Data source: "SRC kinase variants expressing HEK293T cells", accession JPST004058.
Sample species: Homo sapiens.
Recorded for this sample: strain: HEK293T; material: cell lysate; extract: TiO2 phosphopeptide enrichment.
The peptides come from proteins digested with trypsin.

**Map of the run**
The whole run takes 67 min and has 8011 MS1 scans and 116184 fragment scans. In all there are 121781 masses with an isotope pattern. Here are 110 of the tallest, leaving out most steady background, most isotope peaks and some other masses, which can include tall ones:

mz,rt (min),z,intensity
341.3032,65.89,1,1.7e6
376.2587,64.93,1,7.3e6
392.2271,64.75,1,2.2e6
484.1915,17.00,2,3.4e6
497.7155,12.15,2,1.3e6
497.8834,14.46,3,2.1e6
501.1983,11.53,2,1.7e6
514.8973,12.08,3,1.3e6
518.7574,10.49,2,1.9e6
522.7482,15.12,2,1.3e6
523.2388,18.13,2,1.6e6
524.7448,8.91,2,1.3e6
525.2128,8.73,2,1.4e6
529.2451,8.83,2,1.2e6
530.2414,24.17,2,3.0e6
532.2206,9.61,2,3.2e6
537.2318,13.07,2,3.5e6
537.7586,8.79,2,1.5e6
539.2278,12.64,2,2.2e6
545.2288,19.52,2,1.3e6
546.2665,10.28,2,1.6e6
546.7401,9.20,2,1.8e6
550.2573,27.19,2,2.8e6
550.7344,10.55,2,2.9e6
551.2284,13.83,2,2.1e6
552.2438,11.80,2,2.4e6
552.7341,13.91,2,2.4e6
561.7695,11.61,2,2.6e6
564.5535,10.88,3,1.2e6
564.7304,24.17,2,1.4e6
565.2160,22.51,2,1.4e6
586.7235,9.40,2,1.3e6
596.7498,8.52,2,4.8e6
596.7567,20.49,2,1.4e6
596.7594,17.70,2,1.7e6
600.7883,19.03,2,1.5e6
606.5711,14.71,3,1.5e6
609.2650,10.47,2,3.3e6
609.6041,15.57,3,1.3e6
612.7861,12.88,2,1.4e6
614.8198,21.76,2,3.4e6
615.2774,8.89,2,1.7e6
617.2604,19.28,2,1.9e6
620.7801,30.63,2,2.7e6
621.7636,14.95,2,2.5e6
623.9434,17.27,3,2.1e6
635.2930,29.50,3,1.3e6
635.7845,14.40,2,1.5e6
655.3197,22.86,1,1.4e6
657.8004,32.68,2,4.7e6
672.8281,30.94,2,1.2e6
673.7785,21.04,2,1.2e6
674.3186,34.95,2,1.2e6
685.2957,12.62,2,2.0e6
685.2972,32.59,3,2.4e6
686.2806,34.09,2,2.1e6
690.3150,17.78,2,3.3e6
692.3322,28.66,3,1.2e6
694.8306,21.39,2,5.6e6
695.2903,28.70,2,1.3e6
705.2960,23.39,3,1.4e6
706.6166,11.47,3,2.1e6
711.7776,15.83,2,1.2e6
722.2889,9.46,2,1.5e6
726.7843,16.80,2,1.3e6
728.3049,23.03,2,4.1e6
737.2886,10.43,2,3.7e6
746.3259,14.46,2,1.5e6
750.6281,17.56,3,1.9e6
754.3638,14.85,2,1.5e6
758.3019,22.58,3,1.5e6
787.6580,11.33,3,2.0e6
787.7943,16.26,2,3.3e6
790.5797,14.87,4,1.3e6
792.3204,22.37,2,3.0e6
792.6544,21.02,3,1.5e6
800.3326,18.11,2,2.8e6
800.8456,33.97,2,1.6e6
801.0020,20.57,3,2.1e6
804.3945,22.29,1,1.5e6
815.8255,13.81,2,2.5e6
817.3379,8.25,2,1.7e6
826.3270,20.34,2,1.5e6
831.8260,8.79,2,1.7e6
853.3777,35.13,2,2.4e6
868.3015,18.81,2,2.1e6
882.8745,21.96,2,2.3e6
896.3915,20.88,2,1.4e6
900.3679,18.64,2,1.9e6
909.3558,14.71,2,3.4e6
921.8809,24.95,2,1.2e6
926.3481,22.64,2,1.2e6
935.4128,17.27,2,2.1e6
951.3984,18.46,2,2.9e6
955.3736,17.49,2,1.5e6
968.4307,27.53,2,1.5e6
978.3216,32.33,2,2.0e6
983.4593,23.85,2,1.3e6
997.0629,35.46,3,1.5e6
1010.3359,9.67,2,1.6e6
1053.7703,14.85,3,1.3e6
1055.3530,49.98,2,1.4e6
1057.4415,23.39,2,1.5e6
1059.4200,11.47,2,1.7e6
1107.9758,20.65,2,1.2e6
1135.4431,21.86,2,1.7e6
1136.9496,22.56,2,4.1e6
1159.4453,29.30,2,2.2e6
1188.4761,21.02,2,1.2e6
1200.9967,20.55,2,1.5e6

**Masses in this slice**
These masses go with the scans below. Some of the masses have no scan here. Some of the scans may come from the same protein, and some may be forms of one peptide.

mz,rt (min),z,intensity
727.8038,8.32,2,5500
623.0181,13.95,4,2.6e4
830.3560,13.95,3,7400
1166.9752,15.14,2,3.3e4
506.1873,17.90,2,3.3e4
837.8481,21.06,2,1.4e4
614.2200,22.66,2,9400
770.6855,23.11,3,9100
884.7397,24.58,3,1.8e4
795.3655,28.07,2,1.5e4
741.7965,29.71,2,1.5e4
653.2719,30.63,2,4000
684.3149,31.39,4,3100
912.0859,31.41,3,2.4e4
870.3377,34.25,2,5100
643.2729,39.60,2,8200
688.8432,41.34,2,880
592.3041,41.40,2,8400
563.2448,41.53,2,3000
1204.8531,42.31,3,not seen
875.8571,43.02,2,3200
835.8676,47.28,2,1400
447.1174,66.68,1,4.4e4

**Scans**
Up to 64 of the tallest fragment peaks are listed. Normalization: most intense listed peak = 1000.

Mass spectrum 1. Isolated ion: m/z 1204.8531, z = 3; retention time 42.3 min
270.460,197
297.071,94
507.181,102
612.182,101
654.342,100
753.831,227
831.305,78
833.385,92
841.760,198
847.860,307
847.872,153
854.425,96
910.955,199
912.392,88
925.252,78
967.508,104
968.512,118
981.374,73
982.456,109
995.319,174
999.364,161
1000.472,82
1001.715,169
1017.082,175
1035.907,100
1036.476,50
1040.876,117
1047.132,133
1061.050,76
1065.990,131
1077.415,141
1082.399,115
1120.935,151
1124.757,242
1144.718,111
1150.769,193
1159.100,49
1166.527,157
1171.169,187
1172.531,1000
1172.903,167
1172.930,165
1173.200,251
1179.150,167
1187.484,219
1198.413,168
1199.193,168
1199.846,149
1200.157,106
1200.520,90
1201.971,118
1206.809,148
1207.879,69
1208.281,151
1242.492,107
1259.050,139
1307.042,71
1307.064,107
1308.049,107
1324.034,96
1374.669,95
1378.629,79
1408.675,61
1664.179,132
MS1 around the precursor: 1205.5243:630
Shortlist: {"IPQDSIAEIYNQC(cam)EEQGMES(ph)PLPAEDDNAIR": "tentative", "IPQDSIAEIY(ph)NQC(cam)EEQGMESPLPAEDDNAIR": "doubtful"}
The site of the modification is ambiguous.
From: Nuclear pore complex protein Nup107 (NUP107, P57740), if the peptide is right
Annotated peaks under the best match: b6 = 654.342, y13++ = 753.831, y15++ = 847.860, b8 = 854.425, b9 = 967.508, b9 isotope = 968.512, y9-H2O = 982.456, y9 = 1000.472, y19++ = 1120.935, prec-NH3+++ = 1199.193, y13-H3PO4 = 1408.675

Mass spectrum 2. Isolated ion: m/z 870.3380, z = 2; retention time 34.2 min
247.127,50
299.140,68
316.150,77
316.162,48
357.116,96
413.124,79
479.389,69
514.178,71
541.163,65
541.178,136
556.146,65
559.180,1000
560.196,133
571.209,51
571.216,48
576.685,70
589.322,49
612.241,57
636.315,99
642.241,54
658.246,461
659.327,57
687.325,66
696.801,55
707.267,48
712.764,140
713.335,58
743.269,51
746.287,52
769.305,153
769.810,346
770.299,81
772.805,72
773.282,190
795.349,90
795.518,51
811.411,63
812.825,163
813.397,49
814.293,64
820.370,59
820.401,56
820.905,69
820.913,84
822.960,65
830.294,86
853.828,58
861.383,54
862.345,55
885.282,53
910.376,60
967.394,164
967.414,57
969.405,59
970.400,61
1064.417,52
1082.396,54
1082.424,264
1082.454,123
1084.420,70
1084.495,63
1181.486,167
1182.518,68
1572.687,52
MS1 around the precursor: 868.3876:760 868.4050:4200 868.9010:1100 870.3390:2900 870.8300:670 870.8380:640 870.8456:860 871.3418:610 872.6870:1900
Shortlist: {"DSLY(ph)VDGDC(cam)TMDIR": "confident"}
From: Profilin-2 (PFN2, P35080)
Annotated peaks: b3 = 316.150, b4 = 559.180, int(LY(ph)VD) = 571.216, b5 = 658.246, y11++ = 712.764, y12++ = 769.305, b6 = 773.282, y6 = 795.349, y13++ = 812.825, b7 = 830.294, y7 = 910.376, y8 = 967.394, y9-H2O = 1064.417, y9 = 1082.424, y10 = 1181.486

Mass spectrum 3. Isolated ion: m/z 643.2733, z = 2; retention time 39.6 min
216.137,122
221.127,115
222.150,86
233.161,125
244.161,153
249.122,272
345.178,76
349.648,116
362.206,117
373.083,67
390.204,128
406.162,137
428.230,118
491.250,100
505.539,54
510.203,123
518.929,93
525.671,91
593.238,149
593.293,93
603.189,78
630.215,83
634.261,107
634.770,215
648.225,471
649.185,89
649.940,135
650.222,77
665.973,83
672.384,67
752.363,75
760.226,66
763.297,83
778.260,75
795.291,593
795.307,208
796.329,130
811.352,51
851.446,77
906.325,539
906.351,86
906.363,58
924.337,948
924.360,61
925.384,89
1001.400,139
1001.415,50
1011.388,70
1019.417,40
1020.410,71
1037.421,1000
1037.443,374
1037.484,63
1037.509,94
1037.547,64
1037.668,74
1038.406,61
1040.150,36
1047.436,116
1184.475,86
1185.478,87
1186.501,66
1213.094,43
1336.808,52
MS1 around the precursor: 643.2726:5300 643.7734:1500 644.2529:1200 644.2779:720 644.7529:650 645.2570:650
Shortlist: {"TFLEFY(ph)EEK": "confident"}
From: mRNA cap guanine-N(7) methyltransferase (RNMT, O43148)
Annotated peaks: a2 = 221.127, b2 = 249.122, b3 = 362.206, b4 = 491.250, y7-H2O++ = 510.203, y4-H2O = 630.215, prec-H2O++ = 634.261, y4 = 648.225, int(EFY(ph)E) = 649.185, y5-NH3 = 778.260, y5 = 795.291, y6-H2O = 906.325, y6 = 924.337, y7-H2O = 1019.417, y7 = 1037.421, y8 = 1184.475, y8 isotope = 1185.478

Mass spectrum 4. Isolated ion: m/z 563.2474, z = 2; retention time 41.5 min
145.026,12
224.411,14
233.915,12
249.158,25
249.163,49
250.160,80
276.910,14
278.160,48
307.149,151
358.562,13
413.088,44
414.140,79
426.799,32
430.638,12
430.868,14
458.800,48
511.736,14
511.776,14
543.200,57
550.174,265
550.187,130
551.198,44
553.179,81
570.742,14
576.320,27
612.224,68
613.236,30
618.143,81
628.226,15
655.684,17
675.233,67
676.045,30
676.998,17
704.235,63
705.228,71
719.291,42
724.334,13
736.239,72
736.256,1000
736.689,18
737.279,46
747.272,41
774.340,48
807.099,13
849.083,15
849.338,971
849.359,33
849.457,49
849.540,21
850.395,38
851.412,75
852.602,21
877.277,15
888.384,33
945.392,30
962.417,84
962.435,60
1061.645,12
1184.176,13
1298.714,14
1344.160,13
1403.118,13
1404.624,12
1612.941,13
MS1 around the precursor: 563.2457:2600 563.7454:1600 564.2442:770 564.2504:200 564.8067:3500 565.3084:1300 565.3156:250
Shortlist: {"YLLWY(ph)C(cam)K": "confident"}
From: Zinc finger MYM-type protein 3 (ZMYM3, Q14202)
Annotated peaks: a2 = 249.158, y2 = 307.149, int(LWY(ph)) = 543.200, y3 = 550.174, b4 = 576.320, y4 = 736.256, y5 = 849.338, y6-NH3 = 945.392, y6 = 962.417

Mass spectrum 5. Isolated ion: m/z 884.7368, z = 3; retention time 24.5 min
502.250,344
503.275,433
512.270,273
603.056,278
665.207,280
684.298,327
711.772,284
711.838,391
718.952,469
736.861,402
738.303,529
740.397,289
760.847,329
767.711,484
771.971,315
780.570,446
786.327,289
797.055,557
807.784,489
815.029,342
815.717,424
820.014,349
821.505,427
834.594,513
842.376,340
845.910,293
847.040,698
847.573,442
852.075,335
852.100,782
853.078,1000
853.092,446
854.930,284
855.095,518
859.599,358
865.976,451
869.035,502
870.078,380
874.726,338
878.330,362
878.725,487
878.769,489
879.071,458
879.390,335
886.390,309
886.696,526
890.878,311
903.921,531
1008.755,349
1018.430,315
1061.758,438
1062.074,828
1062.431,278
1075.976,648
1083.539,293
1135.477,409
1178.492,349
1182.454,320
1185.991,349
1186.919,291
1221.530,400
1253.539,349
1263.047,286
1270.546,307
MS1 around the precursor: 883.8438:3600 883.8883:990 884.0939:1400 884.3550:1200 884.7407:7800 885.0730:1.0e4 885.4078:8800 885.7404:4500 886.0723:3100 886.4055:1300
Shortlist: {"IPATEQTNQVIEKASDS(ph)EEPEEK": "tentative", "IPATEQTNQVIEKAS(ph)DSEEPEEK": "doubtful"}
The site of the modification is ambiguous.
From: Endoplasmic reticulum junction formation protein lunapark (LNPK, Q9C0E8)
Annotated peaks under the best match: y4 = 502.250, b5 = 512.270, y22+++ = 847.040, prec-H3PO4+++ = 852.075, b16-NH3++ = 854.930, prec-H2O+++ = 878.725, y15-NH3++ = 890.878, b19++ = 1075.976, y19++ = 1135.477, y21++ = 1221.530, b22++ = 1253.539

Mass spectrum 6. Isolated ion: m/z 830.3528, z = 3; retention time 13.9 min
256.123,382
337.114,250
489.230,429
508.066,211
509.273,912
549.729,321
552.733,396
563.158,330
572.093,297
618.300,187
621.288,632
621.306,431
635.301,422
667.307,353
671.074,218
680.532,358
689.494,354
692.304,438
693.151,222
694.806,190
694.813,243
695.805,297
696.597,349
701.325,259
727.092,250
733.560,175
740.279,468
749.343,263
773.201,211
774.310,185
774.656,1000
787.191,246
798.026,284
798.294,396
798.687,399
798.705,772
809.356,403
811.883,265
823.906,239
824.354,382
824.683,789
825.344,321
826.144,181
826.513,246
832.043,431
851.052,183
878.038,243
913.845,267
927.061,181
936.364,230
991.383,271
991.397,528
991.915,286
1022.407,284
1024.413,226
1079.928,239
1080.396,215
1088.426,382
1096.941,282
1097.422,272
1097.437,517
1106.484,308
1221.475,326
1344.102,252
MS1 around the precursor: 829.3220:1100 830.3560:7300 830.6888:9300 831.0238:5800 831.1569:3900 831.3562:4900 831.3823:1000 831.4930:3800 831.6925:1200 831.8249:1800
Shortlist: {"APKPDGPGGGPGGSHMGGNY(ph)GDDRR": "fairly confident"}
From: RNA-binding protein FUS (FUS, P35637)
Annotated peaks: b5 = 509.273, y5 = 618.300, b15++ = 635.301, b16-NH3++ = 692.304, b18-NH3++ = 749.343, prec-H2O+++ = 824.354, prec-NH3+++ = 824.683, y18++ = 913.845, b20++ = 936.364, b22++ = 1022.407, b23++ = 1079.928, y22-NH3++ = 1088.426, y22++ = 1096.941, y22++ isotope = 1097.437

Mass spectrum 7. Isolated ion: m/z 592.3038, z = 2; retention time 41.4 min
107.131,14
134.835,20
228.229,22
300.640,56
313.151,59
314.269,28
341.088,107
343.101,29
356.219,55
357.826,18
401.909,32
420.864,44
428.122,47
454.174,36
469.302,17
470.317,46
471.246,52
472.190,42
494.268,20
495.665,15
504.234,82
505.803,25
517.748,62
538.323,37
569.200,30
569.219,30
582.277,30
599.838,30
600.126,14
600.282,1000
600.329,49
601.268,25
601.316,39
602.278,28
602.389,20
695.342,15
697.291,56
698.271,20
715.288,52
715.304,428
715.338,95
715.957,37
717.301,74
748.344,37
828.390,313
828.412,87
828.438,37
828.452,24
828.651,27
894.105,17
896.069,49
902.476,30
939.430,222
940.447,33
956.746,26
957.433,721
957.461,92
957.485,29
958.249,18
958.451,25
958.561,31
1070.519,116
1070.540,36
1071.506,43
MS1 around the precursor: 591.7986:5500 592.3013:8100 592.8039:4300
Shortlist: {"LLEIDPY(ph)LK": "fairly confident"}
Annotated peaks: y4++ = 300.640, int(PY(ph)) = 341.088, b3 = 356.219, int(PY(ph)L) = 454.174, b4 = 469.302, int(LEID) = 471.246, int(IDPY(ph)) = 569.200, y4 = 600.282, y5-H2O = 697.291, y5-NH3 = 698.271, y5 = 715.304, y6 = 828.390, y7-H2O = 939.430, y7 = 957.433, y8 = 1070.519

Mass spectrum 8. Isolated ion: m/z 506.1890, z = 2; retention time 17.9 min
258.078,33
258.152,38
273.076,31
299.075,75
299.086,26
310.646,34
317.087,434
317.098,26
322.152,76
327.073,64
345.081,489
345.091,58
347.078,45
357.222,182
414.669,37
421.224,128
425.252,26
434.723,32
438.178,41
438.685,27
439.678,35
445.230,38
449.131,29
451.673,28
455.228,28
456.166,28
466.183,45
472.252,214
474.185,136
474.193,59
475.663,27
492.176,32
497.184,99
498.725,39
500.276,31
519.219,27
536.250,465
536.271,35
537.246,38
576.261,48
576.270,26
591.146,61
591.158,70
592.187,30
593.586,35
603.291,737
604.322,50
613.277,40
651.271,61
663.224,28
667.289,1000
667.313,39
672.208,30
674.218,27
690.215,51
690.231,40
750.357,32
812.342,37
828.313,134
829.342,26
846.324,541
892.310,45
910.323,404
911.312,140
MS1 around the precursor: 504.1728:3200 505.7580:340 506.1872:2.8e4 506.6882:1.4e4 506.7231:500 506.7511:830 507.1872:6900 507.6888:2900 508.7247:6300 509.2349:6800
Shortlist: {"TY(ph)MDVM(ox)R": "confident"}
From: Splicing factor 3B subunit 1 (SF3B1, O75533)
Annotated peaks: a2 = 317.087, y2 = 322.152, b2-H2O = 327.073, b2 = 345.081, y3-CH4SO = 357.222, y3 = 421.224, y4-CH4SO = 472.252, prec-CH4SO++ = 474.185, prec-H2O++ = 497.184, y4-NH3 = 519.219, y4 = 536.250, b4 = 591.158, y5-CH4SO = 603.291, y5 = 667.289, b5-H2O = 672.208, b5 = 690.215, y6-CH4SO = 846.324, y6-H2O = 892.310, y6 = 910.323

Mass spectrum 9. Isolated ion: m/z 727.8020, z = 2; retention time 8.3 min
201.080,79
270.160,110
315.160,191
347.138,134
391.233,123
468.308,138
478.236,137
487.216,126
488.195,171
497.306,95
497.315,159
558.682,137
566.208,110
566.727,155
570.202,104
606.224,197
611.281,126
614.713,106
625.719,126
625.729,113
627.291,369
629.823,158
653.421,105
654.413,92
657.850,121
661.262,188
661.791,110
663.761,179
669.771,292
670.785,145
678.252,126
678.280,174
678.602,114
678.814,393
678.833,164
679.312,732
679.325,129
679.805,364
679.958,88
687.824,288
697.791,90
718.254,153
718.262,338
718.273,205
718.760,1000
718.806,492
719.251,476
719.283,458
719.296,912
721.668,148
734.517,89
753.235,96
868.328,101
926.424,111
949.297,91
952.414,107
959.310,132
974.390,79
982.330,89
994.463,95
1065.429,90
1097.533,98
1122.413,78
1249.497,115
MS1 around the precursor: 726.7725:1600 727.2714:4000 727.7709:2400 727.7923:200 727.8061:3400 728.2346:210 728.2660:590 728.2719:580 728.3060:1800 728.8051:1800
Shortlist: {"YNS(ph)Y(ph)NRPRPK": "leaning", "Y(ph)NS(ph)YNRPRPK": "doubtful", "Y(ph)NSY(ph)NRPRPK": "doubtful"}
The site of the modification is ambiguous.
From: Zinc finger CCCH domain-containing protein 4 (ZC3H4, Q9UPT8)
Annotated peaks under the best match: b3-H3PO4 = 347.138, y4 = 497.315, b8++ = 606.224, y5 = 653.421, prec-H3PO4++ = 678.814, prec-H2O++ = 718.806, prec-NH3++ = 719.283

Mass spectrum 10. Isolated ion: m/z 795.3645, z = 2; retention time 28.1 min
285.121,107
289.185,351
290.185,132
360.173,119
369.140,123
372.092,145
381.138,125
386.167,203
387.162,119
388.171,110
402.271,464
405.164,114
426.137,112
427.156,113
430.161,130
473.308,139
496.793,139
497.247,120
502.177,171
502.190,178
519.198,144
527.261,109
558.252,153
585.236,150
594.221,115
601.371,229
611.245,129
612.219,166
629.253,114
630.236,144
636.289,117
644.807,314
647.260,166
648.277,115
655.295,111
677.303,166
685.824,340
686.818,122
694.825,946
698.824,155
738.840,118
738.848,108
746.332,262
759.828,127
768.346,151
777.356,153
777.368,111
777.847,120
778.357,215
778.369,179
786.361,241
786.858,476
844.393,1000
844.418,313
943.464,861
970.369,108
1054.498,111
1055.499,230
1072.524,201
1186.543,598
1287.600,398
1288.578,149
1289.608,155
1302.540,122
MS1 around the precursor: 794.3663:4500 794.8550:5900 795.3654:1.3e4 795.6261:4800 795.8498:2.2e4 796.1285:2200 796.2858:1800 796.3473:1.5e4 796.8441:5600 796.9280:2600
Shortlist: {"NSTTDQVY(ph)QAIAAK": "confident"}
From: Sorting nexin-27 (SNX27, Q96L92)
Annotated peaks: b3-H2O = 285.121, y3 = 289.185, int(Y(ph)Q) = 372.092, b4-H2O = 386.167, y4 = 402.271, int(STTD) = 405.164, y5 = 473.308, b5-NH3 = 502.177, b5 = 519.198, y6 = 601.371, b6-H2O = 629.253, b6-NH3 = 630.236, b6 = 647.260, y12-H2O++ = 685.824, y12++ = 694.825, b7 = 746.332, prec-H2O++ = 786.361, prec-NH3++ = 786.858, y7 = 844.393, y8 = 943.464, y9-NH3 = 1054.498, y10 = 1186.543, y11 = 1287.600

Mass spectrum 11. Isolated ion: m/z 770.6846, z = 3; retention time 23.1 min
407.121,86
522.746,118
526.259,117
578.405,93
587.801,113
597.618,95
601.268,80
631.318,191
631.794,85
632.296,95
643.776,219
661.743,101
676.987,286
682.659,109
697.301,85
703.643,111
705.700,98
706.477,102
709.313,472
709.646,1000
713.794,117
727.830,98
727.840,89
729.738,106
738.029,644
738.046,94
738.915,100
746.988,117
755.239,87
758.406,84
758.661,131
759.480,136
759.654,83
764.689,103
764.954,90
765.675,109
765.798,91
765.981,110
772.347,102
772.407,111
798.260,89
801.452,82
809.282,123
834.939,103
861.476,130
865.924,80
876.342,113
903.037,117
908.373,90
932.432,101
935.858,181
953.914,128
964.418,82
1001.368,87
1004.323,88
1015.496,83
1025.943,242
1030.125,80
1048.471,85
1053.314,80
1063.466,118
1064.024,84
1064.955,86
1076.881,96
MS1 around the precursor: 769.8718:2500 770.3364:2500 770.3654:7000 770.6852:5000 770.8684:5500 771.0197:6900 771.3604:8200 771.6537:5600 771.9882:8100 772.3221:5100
Shortlist: {"ALPTSKPEGS(ph)LHSS(ph)PVGPSSSK": "doubtful", "ALPTS(ph)KPEGSLHSS(ph)PVGPSSSK": "doubtful", "ALPTS(ph)KPEGSLHS(ph)SPVGPSSSK": "doubtful", "ALPTSKPEGS(ph)LHS(ph)SPVGPSSSK": "doubtful"}
The site of the modification is ambiguous.
From: Zinc finger CCCH domain-containing protein 4 (ZC3H4, Q9UPT8), if the peptide is right
Annotated peaks under the best match: y11-H3PO4++ = 526.259, y12++ = 631.794, y12++ isotope = 632.296, y20+++ = 709.313, y20+++ isotope = 709.646, b14-H3PO4++ = 727.840, prec-H3PO4+++ = 738.029, y8 = 758.406, prec-H2O+++ = 764.689, y9-NH3 = 908.373, y18++ = 964.418, b10 = 1048.471, y20++ = 1063.466

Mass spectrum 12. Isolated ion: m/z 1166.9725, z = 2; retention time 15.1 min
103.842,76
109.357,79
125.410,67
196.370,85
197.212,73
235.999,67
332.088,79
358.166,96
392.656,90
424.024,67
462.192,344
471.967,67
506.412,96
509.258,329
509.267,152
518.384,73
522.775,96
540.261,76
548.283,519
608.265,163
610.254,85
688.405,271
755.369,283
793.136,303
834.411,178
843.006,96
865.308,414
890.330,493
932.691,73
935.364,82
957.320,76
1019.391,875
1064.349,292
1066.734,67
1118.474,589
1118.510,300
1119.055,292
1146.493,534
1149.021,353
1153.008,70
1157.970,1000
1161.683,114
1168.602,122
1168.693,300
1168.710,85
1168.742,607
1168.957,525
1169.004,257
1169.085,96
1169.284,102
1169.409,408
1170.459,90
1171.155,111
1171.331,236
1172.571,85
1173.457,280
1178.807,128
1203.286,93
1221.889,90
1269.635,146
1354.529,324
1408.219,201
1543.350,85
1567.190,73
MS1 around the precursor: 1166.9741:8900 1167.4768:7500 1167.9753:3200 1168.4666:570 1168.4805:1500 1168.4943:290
Shortlist: {"APKPDGPGGGPGGSHMGGNY(ph)GDDR": "tentative"}
From: RNA-binding protein FUS (FUS, P35637), if the peptide is right
Annotated peaks: y4 = 462.192, b5 = 509.267, b6-H2O = 548.283, b10 = 834.411, y9 = 1064.349, prec-H2O++ = 1157.970

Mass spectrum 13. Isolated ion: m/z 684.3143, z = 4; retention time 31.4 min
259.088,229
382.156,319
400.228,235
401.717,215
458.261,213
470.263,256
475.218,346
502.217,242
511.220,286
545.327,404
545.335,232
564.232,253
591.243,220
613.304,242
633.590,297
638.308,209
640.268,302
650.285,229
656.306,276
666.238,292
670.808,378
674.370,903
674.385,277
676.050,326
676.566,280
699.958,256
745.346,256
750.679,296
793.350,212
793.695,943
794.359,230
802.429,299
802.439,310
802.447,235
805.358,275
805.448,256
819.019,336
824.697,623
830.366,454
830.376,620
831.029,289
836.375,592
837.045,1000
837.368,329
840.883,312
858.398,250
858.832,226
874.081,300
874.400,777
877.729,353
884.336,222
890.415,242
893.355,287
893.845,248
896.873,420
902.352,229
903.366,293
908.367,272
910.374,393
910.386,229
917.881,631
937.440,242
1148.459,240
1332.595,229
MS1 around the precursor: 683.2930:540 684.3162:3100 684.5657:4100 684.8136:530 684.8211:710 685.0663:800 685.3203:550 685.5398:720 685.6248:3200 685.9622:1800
Shortlist: {"NLEEGHSSTVAAHY(ph)NELQEVGLEK": "fairly confident"}
From: mRNA cap guanine-N(7) methyltransferase (RNMT, O43148)
Annotated peaks: y7++ = 401.717, y8++ = 458.261, int(LQEV) = 470.263, y5 = 545.327, b15+++ = 564.232, y6 = 674.370, y21+++ = 793.350, y7 = 802.429, y13++ = 805.358, y22+++ = 836.375, y14++ = 840.883, y15++ = 890.415, b16++ = 910.374

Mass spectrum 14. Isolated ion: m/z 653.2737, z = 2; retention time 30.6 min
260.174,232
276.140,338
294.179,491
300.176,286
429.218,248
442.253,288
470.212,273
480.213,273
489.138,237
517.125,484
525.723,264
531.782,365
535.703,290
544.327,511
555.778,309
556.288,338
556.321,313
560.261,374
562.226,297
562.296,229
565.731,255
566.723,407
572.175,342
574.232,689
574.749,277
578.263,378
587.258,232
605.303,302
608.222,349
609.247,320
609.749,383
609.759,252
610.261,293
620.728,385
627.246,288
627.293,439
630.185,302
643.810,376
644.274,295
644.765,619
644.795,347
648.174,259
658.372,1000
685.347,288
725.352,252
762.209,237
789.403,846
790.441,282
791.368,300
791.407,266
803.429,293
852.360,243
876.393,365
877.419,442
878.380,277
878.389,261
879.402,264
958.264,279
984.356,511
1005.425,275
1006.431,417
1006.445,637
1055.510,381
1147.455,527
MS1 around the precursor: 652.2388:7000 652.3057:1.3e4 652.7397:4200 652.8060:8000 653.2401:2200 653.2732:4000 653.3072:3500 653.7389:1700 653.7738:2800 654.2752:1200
Shortlist: {"SADY(ph)MNLHFK": "confident"}
From: Protein unc-13 homolog A (UNC13A, Q9UPW8) (or a close relative)
Annotated peaks: y2 = 294.179, a4 = 489.138, b4 = 517.125, y4 = 544.327, y8-NH3++ = 565.731, y8++ = 574.232, y9++ = 609.759, y9++ isotope = 610.261, prec-H2O++ = 644.274, prec-NH3++ = 644.765, b5 = 648.174, y5 = 658.372, b6 = 762.209, y6 = 789.403, y8 = 1147.455

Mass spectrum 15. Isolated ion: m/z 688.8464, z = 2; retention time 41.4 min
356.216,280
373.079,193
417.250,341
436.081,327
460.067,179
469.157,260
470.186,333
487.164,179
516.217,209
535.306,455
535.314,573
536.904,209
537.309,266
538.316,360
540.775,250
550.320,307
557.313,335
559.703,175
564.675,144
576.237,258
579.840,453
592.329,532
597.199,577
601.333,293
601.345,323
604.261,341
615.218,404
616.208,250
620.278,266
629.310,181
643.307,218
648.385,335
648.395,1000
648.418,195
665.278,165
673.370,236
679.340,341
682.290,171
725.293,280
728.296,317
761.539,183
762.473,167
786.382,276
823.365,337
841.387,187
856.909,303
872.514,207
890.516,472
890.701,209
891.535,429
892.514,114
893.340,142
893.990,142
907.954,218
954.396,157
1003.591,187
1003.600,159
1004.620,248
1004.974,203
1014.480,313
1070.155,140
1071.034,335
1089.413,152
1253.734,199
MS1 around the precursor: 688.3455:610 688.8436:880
Shortlist: {"EY(ph)IEIITSSIK at M+1": "confident"}
From: Protein BRICK1 (BRK1, Q8WUW1)
Annotated peaks: int(IEI) = 356.216, b2 = 373.079, y5 = 535.306, b4-H2O = 597.199, b4 = 615.218, y6 = 648.395, prec-H2O++ = 679.340, b5 = 728.296, b6-H2O = 823.365, b6 = 841.387, y8-H2O = 872.514, y8 = 890.516, y9 = 1003.600

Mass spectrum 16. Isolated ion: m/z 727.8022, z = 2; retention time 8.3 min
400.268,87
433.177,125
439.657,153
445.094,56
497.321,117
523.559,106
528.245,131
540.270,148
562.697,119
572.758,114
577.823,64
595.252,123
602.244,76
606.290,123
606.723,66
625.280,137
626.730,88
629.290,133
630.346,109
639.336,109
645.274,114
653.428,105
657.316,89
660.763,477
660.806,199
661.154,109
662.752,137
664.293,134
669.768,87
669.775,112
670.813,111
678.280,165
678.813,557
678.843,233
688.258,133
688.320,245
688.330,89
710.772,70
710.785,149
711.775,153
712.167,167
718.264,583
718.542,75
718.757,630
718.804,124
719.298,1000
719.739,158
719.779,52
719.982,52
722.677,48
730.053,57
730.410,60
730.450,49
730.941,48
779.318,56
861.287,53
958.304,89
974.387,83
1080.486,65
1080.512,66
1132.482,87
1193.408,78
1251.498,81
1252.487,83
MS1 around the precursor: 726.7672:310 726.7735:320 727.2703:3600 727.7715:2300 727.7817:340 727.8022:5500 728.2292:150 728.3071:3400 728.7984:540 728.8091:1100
Shortlist: {"Y(ph)NSY(ph)NRPRPK": "leaning", "YNS(ph)Y(ph)NRPRPK": "doubtful", "Y(ph)NS(ph)YNRPRPK": "doubtful"}
The site of the modification is ambiguous.
From: Zinc finger CCCH domain-containing protein 4 (ZC3H4, Q9UPT8)
Annotated peaks under the best match: y3 = 400.268, y4 = 497.321, y8-H2O++ = 540.270, y9++ = 606.290, y5 = 653.428, prec-H3PO4++ = 678.813, prec-H2O++ = 718.804, prec-NH3++ = 719.298

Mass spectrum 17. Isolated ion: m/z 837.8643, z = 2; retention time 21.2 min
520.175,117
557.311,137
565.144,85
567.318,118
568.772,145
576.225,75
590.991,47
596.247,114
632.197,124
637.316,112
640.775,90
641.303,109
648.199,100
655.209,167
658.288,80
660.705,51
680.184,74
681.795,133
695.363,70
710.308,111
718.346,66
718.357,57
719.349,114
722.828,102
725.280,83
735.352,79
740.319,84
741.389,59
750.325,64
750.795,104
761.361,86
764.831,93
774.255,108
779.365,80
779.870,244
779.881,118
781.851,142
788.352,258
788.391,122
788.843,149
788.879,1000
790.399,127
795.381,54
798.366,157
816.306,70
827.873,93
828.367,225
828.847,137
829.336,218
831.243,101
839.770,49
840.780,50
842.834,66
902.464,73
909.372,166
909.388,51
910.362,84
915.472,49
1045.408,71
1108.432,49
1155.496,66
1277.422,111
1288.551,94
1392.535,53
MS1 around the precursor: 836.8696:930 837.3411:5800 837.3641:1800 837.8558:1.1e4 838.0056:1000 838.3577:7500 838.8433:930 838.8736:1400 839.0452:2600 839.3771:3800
Shortlist: {"RASSDLS(ph)IASSEEDK": "doubtful", "RASSDLSIAS(ph)SEEDK": "doubtful", "RASSDLSIASS(ph)EEDK": "doubtful", "RASS(ph)DLSIASSEEDK": "doubtful"}
The site of the modification is ambiguous.
From: STE20-like serine/threonine-protein kinase (SLK, Q9H2G2), if the peptide is right
Annotated peaks under the best match: y14-H2O++ = 750.795, prec-H3PO4++ = 788.879, prec-H2O++ = 828.847, prec-NH3++ = 829.336, y9 = 1045.408, b11 = 1155.496

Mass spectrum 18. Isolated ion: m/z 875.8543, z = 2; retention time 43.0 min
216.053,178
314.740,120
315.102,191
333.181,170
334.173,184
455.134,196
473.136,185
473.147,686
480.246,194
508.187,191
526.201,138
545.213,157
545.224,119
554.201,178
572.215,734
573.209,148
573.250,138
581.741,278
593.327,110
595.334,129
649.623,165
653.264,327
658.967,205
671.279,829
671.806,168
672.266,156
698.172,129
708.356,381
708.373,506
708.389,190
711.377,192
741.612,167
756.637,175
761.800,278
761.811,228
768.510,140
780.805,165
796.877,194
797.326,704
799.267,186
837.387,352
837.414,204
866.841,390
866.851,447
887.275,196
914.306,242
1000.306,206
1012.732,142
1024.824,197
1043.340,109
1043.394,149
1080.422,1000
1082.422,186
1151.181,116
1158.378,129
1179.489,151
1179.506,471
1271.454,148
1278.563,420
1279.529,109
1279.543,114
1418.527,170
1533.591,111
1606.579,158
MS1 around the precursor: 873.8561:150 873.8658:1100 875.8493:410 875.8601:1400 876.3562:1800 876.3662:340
Shortlist: {"GTAY(ph)VVY(ph)EDIFDAK": "confident"}
From: Splicing factor 3B subunit 6 (SF3B6, Q9Y3B4)
Annotated peaks: y3 = 333.181, b4-H2O = 455.134, b4 = 473.147, y4 = 480.246, b5-H2O = 554.201, b5 = 572.215, y9-NH3++ = 581.741, y5 = 593.327, b6-H2O = 653.264, b6 = 671.279, y6 = 708.356, y7 = 837.387, prec-H2O++ = 866.851, b7 = 914.306, b8 = 1043.340, y8 = 1080.422, b9 = 1158.378, y9 = 1179.489, b10 = 1271.454, y10 = 1278.563, b11 = 1418.527

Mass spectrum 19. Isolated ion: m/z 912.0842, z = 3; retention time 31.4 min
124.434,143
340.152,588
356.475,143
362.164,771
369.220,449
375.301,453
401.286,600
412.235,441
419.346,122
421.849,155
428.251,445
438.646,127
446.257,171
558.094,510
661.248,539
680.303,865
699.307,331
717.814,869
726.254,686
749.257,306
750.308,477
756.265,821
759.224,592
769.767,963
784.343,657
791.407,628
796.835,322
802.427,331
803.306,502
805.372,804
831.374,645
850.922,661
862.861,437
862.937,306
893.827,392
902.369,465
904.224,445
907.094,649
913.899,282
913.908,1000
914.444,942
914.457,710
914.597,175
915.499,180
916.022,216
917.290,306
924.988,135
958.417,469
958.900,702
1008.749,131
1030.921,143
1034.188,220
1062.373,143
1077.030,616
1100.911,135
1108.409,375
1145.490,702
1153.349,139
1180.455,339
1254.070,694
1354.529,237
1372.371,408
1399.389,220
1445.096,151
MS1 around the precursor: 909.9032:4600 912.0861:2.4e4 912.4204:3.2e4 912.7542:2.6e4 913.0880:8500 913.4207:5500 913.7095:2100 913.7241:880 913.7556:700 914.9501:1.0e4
Shortlist: {"NLEEGHSSTVAAHY(ph)NELQEVGLEK": "fairly confident"}
From: mRNA cap guanine-N(7) methyltransferase (RNMT, O43148)
Annotated peaks: b3-NH3 = 340.152, y4-H2O = 428.251, y4 = 446.257, b6 = 680.303, b7-NH3 = 750.308, y7 = 802.427, y13++ = 805.372, y8 = 915.499, b18++ = 1030.921, y22++ = 1254.070

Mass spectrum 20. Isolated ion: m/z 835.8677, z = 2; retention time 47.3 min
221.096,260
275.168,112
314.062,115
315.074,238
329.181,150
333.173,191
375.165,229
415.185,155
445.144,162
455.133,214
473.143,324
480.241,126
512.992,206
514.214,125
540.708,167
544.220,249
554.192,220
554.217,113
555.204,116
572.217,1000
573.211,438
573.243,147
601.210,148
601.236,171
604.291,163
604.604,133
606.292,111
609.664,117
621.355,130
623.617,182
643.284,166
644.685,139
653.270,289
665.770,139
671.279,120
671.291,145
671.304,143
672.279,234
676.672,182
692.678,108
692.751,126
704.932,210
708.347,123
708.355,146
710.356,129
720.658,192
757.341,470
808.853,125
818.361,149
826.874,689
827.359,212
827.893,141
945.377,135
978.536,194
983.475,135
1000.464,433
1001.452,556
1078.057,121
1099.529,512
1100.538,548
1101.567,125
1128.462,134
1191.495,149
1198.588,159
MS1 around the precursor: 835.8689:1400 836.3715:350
Compared with scan 18, this peptide measures about 79.97 Da lighter. Recurring here: that scan's b4, b5, b6, y3, y4 and y6. Moved by the same mass: that scan's b10 to 1191.495, y8 to 1000.464, y9 to 1099.529, y10 to 1198.588.
Shortlist: {"GTAY(ph)VVYEDIFDAK": "fairly confident"}
From: Splicing factor 3B subunit 6 (SF3B6, Q9Y3B4)
Annotated peaks: y3 = 333.173, a4 = 445.144, b4-H2O = 455.133, b4 = 473.143, y4 = 480.241, a5 = 544.220, b5-H2O = 554.192, b5 = 572.217, a6 = 643.284, b6-H2O = 653.270, b6 = 671.279, y6 = 708.355, prec-H2O++ = 826.874, prec-NH3++ = 827.359, b8-H2O = 945.377, y8 = 1000.464, y9 = 1099.529, y9 isotope = 1100.538, b10 = 1191.495, y10 = 1198.588

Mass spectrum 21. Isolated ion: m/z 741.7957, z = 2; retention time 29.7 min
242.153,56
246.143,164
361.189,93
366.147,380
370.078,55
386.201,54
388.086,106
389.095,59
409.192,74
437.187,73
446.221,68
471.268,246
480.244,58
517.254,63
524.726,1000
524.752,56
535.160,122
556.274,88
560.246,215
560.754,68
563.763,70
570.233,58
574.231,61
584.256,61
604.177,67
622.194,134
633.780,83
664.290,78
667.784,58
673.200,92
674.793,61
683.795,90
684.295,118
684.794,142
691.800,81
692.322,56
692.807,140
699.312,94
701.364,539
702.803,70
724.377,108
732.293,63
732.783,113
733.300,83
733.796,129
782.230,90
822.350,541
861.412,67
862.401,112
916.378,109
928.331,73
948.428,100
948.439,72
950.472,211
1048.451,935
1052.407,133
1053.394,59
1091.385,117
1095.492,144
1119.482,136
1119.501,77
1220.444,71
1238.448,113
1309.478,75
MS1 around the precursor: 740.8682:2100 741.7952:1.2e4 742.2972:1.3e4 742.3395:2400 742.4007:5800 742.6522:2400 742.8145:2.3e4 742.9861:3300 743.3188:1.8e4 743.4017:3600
Shortlist: {"GSY(ph)FSC(cam)PMAGTPK": "fairly confident"}
From: Uncharacterized protein C15orf39 (C15orf39, Q6ZRI6)
Annotated peaks: b3-H2O = 370.078, b3 = 388.086, b4 = 535.160, b5-H2O = 604.177, b5 = 622.194, prec-H3PO4++ = 692.807, y7 = 701.364, prec-H2O++ = 732.783, b6 = 782.230, y8 = 861.412, y9 = 948.428, y10 = 1095.492

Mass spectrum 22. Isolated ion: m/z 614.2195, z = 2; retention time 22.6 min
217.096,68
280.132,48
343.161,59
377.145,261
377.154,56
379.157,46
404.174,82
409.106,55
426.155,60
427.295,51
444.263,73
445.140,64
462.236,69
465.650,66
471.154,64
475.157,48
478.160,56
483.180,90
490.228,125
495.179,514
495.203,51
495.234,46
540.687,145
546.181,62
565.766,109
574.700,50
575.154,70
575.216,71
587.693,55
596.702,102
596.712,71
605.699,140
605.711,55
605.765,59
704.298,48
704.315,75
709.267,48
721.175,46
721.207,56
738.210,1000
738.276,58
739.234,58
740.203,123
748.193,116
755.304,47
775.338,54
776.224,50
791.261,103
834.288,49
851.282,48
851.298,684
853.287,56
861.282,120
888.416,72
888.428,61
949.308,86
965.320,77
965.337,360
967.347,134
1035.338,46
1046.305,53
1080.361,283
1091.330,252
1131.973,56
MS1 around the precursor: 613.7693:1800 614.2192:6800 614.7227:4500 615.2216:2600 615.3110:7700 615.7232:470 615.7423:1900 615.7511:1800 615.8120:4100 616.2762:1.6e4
Shortlist: {"FDNLY(ph)C(cam)C(cam)R": "confident"}
From: S-adenosylhomocysteine hydrolase-like protein 1 (AHCYL1, O43865) (or a close relative)
Annotated peaks: int(DNL) = 343.161, b3 = 377.145, y5++ = 426.155, a4 = 462.236, y3-NH3 = 478.160, b4 = 490.228, y3 = 495.179, y7++ = 540.687, prec-NH3++ = 605.711, y4-NH3 = 721.175, y4 = 738.210, y5 = 851.298, y6 = 965.337, y7 = 1080.361

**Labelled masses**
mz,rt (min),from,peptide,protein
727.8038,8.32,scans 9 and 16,YNS(ph)Y(ph)NRPRPK (site uncertain),ZC3H4
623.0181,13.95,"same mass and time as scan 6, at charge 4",APKPDGPGGGPGGSHMGGNY(ph)GDDRR,FUS
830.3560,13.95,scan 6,APKPDGPGGGPGGSHMGGNY(ph)GDDRR,FUS
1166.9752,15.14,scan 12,APKPDGPGGGPGGSHMGGNY(ph)GDDR (uncertain),"FUS, if the peptide is right"
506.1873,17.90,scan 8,TY(ph)MDVM(ox)R,SF3B1
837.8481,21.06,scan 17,RASSDLS(ph)IASSEEDK (only a guess),"SLK, if the peptide is right"
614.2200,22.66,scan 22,FDNLY(ph)C(cam)C(cam)R,AHCYL1 (or a close relative)
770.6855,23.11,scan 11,ALPTSKPEGS(ph)LHSS(ph)PVGPSSSK (only a guess),"ZC3H4, if the peptide is right"
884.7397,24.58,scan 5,IPATEQTNQVIEKASDS(ph)EEPEEK (site uncertain),LNPK
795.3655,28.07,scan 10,NSTTDQVY(ph)QAIAAK,SNX27
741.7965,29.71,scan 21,GSY(ph)FSC(cam)PMAGTPK,C15orf39
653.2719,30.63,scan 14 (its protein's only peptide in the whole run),SADY(ph)MNLHFK,UNC13A (or a close relative) (rests on one peptide)
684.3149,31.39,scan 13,NLEEGHSSTVAAHY(ph)NELQEVGLEK,RNMT
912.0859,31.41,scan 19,NLEEGHSSTVAAHY(ph)NELQEVGLEK,RNMT
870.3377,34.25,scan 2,DSLY(ph)VDGDC(cam)TMDIR,PFN2
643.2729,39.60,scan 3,TFLEFY(ph)EEK,RNMT
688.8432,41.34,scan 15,EY(ph)IEIITSSIK at M+1,BRK1
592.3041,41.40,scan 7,LLEIDPY(ph)LK,-
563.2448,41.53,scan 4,YLLWY(ph)C(cam)K,ZMYM3
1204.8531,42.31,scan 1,IPQDSIAEIYNQC(cam)EEQGMES(ph)PLPAEDDNAIR (only a guess),"NUP107, if the peptide is right"
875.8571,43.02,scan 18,GTAY(ph)VVY(ph)EDIFDAK,SF3B6
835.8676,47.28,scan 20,GTAY(ph)VVYEDIFDAK,SF3B6
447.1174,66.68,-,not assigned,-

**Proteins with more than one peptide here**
- Scans 3, 13 and 19: 2 peptides of mRNA cap guanine-N(7) methyltransferase (RNMT, O43148). These scans cover residues 140-163 and 394-402 of its 476 residues.